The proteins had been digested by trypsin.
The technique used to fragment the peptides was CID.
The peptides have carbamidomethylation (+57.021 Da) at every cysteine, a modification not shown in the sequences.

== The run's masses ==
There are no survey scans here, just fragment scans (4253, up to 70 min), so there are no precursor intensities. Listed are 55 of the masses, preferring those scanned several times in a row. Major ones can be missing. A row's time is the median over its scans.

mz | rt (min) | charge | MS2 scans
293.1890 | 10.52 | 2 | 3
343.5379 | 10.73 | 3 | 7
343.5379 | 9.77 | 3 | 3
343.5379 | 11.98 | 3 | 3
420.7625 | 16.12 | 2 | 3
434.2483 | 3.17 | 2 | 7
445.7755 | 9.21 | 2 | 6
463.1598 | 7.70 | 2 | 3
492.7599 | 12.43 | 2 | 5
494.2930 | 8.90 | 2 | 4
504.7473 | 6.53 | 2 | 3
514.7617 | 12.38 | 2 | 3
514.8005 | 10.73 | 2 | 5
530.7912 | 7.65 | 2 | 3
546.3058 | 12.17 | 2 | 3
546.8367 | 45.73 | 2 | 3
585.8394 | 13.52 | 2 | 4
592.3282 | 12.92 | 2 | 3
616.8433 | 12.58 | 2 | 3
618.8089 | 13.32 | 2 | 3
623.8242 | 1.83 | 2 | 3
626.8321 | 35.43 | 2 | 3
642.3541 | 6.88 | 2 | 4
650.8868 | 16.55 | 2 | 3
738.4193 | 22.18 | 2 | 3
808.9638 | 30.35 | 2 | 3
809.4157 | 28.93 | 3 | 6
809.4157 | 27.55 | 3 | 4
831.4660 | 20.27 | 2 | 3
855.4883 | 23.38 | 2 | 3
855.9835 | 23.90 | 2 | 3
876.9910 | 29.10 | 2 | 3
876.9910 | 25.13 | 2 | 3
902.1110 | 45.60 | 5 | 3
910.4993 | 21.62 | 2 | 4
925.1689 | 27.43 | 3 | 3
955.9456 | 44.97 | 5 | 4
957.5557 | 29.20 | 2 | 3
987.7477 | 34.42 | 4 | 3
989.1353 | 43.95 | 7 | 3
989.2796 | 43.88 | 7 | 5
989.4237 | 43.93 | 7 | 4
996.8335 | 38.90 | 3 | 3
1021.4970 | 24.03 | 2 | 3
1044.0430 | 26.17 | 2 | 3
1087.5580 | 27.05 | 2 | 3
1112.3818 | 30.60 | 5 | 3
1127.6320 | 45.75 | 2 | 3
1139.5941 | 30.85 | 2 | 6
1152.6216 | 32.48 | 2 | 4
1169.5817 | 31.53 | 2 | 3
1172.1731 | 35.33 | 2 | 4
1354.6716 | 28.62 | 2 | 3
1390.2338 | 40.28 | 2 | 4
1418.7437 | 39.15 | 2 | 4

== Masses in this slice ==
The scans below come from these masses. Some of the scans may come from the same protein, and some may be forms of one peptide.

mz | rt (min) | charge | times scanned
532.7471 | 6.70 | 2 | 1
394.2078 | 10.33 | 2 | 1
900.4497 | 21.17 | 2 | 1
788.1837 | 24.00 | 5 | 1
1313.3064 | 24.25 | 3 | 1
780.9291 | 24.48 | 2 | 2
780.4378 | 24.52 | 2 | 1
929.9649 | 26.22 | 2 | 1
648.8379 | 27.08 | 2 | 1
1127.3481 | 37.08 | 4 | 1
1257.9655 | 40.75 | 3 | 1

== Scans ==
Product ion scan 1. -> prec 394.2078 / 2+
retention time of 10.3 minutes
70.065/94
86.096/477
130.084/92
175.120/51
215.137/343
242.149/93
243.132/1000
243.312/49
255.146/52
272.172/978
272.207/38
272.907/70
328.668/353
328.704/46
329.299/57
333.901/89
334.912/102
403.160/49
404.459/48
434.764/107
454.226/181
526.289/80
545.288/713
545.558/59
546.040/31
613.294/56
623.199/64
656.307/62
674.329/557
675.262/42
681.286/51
Matched peaks: {"P immonium": 70.065, "L/I immonium": 86.096, "y1": 175.120, "a2": 215.137, "b2": 243.132, "y2-NH3": 255.146, "y2": 272.172, "y5": 545.288, "b6": 613.294, "y6": 674.329}
Best hit: IQ(deam)AAMPR (90%)
From: Fumarate hydratase, mitochondrial (FH, A0A9L0TAV2)

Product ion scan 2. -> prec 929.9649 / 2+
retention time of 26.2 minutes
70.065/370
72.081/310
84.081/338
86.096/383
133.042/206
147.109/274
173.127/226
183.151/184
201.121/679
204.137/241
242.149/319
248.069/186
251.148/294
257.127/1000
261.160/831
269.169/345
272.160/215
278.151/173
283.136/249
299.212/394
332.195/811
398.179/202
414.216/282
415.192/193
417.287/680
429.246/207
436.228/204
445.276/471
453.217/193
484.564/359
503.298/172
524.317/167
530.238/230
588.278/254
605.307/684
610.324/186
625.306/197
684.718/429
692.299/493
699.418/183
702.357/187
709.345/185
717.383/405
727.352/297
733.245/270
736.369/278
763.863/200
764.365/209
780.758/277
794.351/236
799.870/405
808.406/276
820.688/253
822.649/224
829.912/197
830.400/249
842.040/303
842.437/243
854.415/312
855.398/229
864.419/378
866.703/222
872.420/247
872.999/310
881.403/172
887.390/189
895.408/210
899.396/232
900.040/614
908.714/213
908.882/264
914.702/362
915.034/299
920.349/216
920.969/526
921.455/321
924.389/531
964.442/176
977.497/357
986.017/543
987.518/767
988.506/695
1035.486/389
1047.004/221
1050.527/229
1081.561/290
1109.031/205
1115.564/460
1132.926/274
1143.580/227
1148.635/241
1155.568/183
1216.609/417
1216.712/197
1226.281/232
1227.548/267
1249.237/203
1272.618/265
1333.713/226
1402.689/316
Matched peaks: {"P immonium": 70.065, "V immonium": 72.081, "L/I immonium": 86.096, "a2": 173.127, "b2": 201.121, "int(IAG)": 242.149, "b3": 272.160, "y5-NH3": 588.278, "y5": 605.307, "b6-H2O": 625.306, "b7-NH3": 727.352, "y14++": 829.912, "b8-H2O": 854.415, "b8-NH3": 855.398, "b8": 872.420, "prec-H2O++": 920.969, "prec-NH3++": 921.455, "y8": 987.518, "b10-H2O": 1050.527, "y9": 1115.564, "y10": 1216.609, "y11": 1402.689}
Best hit: SIAGQWTQPVWMGELR (90%)

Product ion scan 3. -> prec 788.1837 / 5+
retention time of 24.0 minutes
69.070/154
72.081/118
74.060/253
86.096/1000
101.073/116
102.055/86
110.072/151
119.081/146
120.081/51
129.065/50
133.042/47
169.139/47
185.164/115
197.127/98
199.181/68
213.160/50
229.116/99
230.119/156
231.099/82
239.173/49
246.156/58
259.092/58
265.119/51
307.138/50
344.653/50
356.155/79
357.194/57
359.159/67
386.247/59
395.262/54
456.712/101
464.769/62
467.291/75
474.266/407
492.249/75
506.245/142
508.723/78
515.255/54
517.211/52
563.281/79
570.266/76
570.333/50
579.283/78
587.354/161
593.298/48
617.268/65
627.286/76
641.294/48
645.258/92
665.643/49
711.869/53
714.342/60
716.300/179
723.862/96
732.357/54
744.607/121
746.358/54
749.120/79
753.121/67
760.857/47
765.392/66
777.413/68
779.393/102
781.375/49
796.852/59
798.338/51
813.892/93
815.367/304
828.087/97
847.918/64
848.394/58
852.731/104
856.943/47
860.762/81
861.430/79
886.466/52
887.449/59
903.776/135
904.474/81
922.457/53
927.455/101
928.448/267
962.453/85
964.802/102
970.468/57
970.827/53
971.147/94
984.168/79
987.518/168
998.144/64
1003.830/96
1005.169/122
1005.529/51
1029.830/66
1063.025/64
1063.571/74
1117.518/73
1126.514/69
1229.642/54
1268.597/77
Matched peaks: {"V immonium": 72.081, "T immonium": 74.060, "L/I immonium": 86.096, "E immonium": 102.055, "H immonium": 110.072, "F immonium": 120.081, "int(VI-CO)": 185.164, "int(VI)": 213.160, "int(EV)": 229.116, "y2": 246.156, "int(EE)": 259.092, "b2": 265.119, "y3-H2O": 357.194, "y4": 474.266, "b9-H2O++": 506.245, "b9++": 515.255, "b10-H2O++": 570.266, "y5-NH3": 570.333, "b10++": 579.283, "y5": 587.354, "a5": 617.268, "b5": 645.258, "b6": 716.300, "b7-NH3": 798.338, "b7": 815.367, "y16-NH3++": 847.918, "y23+++": 860.762, "y9": 886.466, "y24+++": 903.776, "y25+++": 927.455, "b8": 928.448, "y10": 987.518, "y27+++": 1003.830, "b30+++": 1117.518, "y12": 1229.642}
Best hit: YTHNEAVITQAEVEEVHQFTPFHEITGGNAIVEAR (90%)

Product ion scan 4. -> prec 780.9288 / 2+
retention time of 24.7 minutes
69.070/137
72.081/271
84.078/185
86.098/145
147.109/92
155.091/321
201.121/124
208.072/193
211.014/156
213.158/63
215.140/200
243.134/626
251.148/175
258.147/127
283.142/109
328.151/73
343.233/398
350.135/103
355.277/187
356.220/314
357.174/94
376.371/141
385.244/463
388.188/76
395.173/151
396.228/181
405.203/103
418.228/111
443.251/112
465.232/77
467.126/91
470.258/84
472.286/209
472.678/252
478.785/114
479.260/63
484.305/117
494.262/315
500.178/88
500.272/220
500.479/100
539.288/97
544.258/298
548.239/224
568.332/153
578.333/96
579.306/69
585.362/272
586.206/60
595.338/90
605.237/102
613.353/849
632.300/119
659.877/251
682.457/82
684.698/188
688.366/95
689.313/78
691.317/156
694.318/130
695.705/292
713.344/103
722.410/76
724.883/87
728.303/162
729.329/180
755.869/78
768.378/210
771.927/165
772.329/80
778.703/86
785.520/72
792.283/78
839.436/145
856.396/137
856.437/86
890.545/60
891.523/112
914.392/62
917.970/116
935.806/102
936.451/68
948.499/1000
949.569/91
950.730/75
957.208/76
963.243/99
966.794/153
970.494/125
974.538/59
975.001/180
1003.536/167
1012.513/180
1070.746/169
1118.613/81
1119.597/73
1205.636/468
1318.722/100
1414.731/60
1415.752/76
Matched peaks: {"L/I immonium": 86.098, "a2": 215.140, "b2": 243.134, "int(ISG)": 258.147, "int(N(deam)AY)": 350.135, "b3": 356.220, "b4": 443.251, "b5": 500.272, "a6": 585.362, "b6-H2O": 595.338, "b6": 613.353, "y12++": 659.877, "int(PEN(deam)AYL)": 689.313, "y6": 722.410, "prec-H2O++": 771.927, "b8": 839.436, "b9-H2O": 936.451, "y8": 948.499, "y10": 1118.613, "y11": 1205.636, "y12": 1318.722, "b13": 1414.731}
Best hit: LEISGLPEN(deam)AYLLK (90%)

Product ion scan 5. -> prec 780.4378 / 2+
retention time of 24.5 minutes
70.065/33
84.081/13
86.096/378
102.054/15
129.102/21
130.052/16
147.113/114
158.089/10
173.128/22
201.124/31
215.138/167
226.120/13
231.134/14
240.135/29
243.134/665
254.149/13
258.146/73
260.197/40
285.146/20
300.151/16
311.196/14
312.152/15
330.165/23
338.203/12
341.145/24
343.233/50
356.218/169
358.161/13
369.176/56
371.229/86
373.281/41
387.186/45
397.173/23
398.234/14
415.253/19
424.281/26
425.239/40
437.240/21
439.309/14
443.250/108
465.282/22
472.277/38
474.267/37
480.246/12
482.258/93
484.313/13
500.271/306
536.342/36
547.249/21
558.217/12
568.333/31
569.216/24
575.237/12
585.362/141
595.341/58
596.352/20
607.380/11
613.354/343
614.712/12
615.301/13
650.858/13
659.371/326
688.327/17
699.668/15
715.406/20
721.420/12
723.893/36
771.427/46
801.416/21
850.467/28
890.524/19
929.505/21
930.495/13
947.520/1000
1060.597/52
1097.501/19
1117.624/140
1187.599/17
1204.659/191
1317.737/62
Against scan 4, this peptide measures about 0.98 Da lighter. The peaks in common include that scan's b2, b3, b4, b5 and b6. Shifted by that mass: that scan's y6 to 721.420, y8 to 947.520, y10 to 1117.624, y11 to 1204.659, y12 to 1317.737.
Matched peaks: {"P immonium": 70.065, "K-NH3 immonium": 84.081, "L/I immonium": 86.096, "E immonium": 102.054, "y1-H2O": 129.102, "y1": 147.113, "int(IS-CO)": 173.128, "int(IS)": 201.124, "a2": 215.138, "int(ISG-H2O)": 240.135, "b2": 243.134, "int(ISG)": 258.146, "y2": 260.197, "int(EIS)": 330.165, "b3-H2O": 338.203, "int(PEN)": 341.145, "b3": 356.218, "int(ISGL)": 371.229, "y3": 373.281, "int(EISG)": 387.186, "a4": 415.253, "b4-H2O": 425.239, "b4": 443.250, "a5": 472.277, "y8++": 474.267, "b5-H2O": 482.258, "b5": 500.271, "y4": 536.342, "a6": 585.362, "b6-H2O": 595.341, "y5": 607.380, "b6": 613.354, "y12-NH3++": 650.858, "y12++": 659.371, "int(PENAYL)": 688.327, "y6": 721.420, "y13++": 723.893, "prec-H2O++": 771.427, "y7": 850.467, "y8-H2O": 929.505, "y8-NH3": 930.495, "y8": 947.520, "y9": 1060.597, "y10": 1117.624, "b11": 1187.599, "y11": 1204.659, "y12": 1317.737}
Best hit: LEISGLPENAYLLK (99%)

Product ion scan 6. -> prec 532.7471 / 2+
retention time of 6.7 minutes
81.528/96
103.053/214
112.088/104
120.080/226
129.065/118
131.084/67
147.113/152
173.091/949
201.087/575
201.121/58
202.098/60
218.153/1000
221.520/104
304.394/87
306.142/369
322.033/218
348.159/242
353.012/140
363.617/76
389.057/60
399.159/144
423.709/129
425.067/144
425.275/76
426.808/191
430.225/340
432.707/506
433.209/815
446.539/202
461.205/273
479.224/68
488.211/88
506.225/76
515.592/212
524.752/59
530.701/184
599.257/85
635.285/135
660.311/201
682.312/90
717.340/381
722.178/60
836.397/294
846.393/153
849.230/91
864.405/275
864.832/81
Matched peaks: {"F immonium": 120.080, "y1": 147.113, "a2": 173.091, "b2": 201.087, "y2-NH3": 201.121, "y2": 218.153, "int(FGT)": 306.142, "b3": 348.159, "y8-H2O++": 423.709, "y4": 430.225, "y8++": 432.707, "b5-H2O": 488.211, "b5": 506.225, "y6": 660.311, "y7": 717.340, "y8-H2O": 846.393, "y8": 864.405}
Best hit: AEFGTEPDAK (99%)

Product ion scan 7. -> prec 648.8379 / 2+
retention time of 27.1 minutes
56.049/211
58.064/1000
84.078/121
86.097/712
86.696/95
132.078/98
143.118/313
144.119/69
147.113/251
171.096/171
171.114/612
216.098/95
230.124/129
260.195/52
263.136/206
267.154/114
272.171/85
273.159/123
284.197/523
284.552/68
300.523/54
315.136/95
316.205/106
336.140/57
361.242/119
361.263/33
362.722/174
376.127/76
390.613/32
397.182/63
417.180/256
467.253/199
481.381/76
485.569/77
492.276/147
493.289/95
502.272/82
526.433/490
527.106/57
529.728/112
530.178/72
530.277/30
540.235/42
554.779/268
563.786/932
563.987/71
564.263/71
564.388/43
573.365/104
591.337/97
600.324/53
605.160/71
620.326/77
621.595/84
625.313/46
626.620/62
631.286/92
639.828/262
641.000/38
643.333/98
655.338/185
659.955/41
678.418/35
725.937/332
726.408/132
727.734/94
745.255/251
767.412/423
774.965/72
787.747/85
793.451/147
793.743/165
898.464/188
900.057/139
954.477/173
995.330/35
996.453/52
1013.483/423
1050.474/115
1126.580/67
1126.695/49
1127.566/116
Matched peaks: {"L/I immonium": 86.097, "a2": 143.118, "y1": 147.113, "b2": 171.114, "y2": 260.195, "b3": 284.197, "y3": 361.242, "y4": 492.276, "y9-H2O++": 554.779, "y9++": 563.786, "y10++": 620.326, "prec-H2O++": 639.828, "y6": 767.412, "y7": 898.464, "y8-NH3": 996.453, "y8": 1013.483, "y9": 1126.580}
Best hit: GILN(deam)MFQMTIK (99%)

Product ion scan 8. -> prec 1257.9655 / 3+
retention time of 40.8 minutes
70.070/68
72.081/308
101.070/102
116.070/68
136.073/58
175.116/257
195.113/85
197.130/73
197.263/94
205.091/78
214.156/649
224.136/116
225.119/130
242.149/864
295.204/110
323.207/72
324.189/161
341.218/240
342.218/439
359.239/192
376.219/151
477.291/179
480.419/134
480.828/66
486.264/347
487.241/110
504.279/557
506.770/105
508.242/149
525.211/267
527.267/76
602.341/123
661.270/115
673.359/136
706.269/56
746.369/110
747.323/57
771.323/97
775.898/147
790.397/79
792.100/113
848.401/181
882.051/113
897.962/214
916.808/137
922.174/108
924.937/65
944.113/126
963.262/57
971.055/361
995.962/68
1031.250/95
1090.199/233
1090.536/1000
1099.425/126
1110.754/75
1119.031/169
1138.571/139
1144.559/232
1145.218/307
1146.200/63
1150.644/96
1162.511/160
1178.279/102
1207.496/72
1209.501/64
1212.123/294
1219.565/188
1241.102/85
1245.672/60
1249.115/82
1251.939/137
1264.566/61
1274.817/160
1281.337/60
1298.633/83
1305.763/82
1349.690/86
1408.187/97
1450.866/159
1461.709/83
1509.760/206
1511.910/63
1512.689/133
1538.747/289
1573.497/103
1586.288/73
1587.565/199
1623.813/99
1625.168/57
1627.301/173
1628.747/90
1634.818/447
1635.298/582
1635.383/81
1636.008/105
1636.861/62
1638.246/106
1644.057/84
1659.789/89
Matched peaks: {"V immonium": 72.081, "a1": 101.070, "Y immonium": 136.073, "y1": 175.116, "a2": 214.156, "b2-H2O": 224.136, "b2-NH3": 225.119, "b2": 242.149, "b3-H2O": 323.207, "b3-NH3": 324.189, "b3": 341.218, "y3-NH3": 342.218, "y3": 359.239, "int(IVY)": 376.219, "b4-H2O": 486.264, "b4": 504.279, "y10-H2O++": 506.770, "y33+++": 1144.559, "prec-H2O+++": 1251.939, "y13": 1349.690, "y31++": 1586.288, "y32++": 1634.818}
Best hit: QIVYPPPGEGALLLASYTWSDAAATFAGLSVEDALR plus a sodium ion in place of a proton (+21.982 Da), site not determined (25%)
From: L-amino-acid oxidase (IL4I1, A0A5F5PJ15), if the peptide is right

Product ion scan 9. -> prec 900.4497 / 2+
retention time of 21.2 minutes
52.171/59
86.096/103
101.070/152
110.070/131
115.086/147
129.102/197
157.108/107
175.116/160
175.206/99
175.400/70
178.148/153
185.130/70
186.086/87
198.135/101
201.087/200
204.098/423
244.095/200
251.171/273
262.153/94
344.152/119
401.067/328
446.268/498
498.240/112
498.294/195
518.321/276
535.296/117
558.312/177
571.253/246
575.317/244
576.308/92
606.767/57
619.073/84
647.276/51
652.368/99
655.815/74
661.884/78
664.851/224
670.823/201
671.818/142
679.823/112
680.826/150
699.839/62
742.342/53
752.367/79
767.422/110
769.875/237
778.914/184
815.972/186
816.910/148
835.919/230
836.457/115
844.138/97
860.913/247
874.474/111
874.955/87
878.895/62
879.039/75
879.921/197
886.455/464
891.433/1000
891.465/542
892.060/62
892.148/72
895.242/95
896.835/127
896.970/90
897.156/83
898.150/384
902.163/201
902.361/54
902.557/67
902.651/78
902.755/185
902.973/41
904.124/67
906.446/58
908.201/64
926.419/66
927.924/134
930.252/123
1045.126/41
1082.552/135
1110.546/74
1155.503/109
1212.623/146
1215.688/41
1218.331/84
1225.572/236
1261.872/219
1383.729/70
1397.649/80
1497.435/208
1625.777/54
Matched peaks: {"L/I immonium": 86.096, "Q immonium": 101.070, "H immonium": 110.070, "y1-H2O": 157.108, "y1": 175.116, "b2": 201.087, "y2": 262.153, "y4": 446.268, "y5": 575.317, "b6": 652.368, "y12-H2O++": 670.823, "b14++": 769.875, "y15++": 835.919, "y8": 874.474, "prec-H2O++": 891.433, "b8": 926.419, "a10": 1082.552, "b10": 1110.546, "b11": 1225.572, "b15": 1625.777}
Best hit: EALQPIHDLADEAISR and a sodium ion in place of a proton (+21.982 Da), position not fixed by the fragments (90%)

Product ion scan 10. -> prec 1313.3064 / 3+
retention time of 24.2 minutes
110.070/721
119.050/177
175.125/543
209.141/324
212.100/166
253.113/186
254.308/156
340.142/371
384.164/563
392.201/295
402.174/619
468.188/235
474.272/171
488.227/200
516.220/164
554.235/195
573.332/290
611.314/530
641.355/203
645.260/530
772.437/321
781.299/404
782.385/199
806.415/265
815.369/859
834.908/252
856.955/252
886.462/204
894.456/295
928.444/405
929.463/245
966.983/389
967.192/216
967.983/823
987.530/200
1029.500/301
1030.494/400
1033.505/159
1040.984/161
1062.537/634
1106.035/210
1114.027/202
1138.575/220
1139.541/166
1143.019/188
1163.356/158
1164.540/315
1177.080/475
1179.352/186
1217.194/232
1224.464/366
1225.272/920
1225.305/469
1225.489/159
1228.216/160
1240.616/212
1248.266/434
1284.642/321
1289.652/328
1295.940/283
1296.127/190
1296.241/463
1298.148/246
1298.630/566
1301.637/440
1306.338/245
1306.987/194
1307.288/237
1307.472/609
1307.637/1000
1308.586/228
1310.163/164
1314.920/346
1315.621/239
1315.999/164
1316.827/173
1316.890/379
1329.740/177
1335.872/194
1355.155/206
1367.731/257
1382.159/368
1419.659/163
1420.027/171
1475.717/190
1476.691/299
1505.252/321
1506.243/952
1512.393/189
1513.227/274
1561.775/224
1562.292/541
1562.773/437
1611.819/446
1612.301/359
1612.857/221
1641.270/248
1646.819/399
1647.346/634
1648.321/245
Matched peaks: {"H immonium": 110.070, "b3-H2O": 384.164, "b3": 402.174, "y4": 474.272, "a4": 488.227, "b4": 516.220, "y6-NH3": 641.355, "b5": 645.260, "y7": 772.437, "b7": 815.369, "y9": 886.462, "b8": 928.444, "y10": 987.530, "b9": 1029.500, "y19++": 1062.537, "b19++": 1114.027, "b20++": 1164.540, "y33+++": 1225.272, "prec-H2O+++": 1307.288, "prec-NH3+++": 1307.637, "b23++": 1355.155, "y25-NH3++": 1382.159, "b24++": 1419.659, "y28++": 1562.292, "y29++": 1611.819, "y30++": 1647.346}
Best hit: YTHNEAVITQ(deam)AEVEEVHQFTPFHEITGGNAIVEAR (30%) / YTHNEAVITQAEVEEVHQFTPFHEITGGNAIVEAR picked at isotope +1 (25%) / YTHNEAVITQAEVEEVHQ(deam)FTPFHEITGGNAIVEAR (10%)

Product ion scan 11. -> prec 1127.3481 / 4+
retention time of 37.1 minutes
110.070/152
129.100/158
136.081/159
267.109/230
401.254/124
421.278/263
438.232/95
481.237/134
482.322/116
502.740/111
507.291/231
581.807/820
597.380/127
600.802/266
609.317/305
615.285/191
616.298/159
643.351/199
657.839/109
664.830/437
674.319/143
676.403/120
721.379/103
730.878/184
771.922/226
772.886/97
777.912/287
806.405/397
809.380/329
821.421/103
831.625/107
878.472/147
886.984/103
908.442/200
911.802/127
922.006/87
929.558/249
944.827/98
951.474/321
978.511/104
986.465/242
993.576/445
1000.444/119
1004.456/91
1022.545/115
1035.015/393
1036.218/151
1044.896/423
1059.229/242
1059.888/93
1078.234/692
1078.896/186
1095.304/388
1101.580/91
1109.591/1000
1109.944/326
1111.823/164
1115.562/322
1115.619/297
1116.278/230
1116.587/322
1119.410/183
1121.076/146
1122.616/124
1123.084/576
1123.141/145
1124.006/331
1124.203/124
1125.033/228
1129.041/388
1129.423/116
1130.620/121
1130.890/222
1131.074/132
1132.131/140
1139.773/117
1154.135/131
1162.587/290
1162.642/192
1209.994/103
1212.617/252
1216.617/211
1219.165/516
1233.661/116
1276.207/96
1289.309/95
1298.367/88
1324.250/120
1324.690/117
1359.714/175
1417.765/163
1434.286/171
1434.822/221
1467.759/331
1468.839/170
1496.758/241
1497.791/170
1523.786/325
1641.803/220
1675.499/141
Matched peaks: none made
Best hit: not identified

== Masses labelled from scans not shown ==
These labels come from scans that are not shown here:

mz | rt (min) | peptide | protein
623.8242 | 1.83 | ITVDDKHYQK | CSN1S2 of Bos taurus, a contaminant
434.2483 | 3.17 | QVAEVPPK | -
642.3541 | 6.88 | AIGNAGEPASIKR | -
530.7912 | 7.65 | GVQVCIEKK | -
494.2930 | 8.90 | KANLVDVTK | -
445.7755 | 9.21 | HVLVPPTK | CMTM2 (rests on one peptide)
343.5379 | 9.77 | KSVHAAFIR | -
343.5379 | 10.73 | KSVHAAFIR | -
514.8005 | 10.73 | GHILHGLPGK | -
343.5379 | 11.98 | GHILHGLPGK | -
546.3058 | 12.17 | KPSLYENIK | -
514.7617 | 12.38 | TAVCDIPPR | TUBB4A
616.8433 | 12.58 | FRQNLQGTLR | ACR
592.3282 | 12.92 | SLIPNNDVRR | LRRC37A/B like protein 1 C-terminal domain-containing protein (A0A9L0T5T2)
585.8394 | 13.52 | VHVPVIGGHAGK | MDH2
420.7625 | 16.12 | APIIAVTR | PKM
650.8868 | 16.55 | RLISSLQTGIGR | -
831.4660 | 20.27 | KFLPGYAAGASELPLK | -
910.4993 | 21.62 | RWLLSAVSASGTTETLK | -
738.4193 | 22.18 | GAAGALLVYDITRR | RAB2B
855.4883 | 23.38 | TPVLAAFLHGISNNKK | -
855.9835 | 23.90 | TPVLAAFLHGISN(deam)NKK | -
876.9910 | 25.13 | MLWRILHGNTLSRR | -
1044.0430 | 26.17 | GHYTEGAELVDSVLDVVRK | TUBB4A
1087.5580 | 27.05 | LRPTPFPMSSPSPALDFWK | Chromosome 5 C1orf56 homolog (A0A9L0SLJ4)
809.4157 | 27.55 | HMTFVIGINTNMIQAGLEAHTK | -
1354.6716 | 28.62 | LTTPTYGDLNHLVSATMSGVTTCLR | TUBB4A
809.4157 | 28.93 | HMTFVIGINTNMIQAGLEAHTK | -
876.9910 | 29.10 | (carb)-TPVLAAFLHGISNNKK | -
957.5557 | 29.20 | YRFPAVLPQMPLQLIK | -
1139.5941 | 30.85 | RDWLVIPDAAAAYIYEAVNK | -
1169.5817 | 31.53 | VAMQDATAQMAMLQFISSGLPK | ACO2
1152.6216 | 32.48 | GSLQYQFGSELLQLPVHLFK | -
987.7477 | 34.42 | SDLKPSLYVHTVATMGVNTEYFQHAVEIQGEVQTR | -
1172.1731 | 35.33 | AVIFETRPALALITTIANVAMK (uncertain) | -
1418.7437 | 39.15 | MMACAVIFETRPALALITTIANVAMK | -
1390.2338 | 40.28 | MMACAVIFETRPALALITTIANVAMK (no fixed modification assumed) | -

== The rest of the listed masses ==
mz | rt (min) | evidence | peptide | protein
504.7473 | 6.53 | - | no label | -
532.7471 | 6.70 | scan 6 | AEFGTEPDAK | -
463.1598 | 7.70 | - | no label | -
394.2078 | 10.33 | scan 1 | IQ(deam)AAMPR | Fumarate hydratase, mitochondrial (A0A9L0TAV2)
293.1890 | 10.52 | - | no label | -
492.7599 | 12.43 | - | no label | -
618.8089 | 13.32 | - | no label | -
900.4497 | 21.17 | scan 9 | EALQPIHDLADEAISR plus a sodium ion in place of a proton (+21.982 Da), site not determined | -
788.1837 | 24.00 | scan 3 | YTHNEAVITQAEVEEVHQFTPFHEITGGNAIVEAR | -
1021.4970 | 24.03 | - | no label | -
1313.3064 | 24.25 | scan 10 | YTHNEAVITQ(deam)AEVEEVHQFTPFHEITGGNAIVEAR (only a guess) | -
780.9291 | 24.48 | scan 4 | LEISGLPEN(deam)AYLLK | -
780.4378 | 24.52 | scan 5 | LEISGLPENAYLLK | -
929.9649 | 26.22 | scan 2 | SIAGQWTQPVWMGELR | -
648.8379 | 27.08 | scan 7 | GILN(deam)MFQMTIK | -
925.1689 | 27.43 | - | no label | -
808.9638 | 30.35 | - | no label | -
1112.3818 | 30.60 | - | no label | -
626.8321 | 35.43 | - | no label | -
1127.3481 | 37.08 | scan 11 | no label | -
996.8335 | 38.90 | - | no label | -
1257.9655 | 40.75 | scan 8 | QIVYPPPGEGALLLASYTWSDAAATFAGLSVEDALR plus a sodium ion in place of a proton (+21.982 Da), site not determined (only a guess) | IL4I1, if the peptide is right
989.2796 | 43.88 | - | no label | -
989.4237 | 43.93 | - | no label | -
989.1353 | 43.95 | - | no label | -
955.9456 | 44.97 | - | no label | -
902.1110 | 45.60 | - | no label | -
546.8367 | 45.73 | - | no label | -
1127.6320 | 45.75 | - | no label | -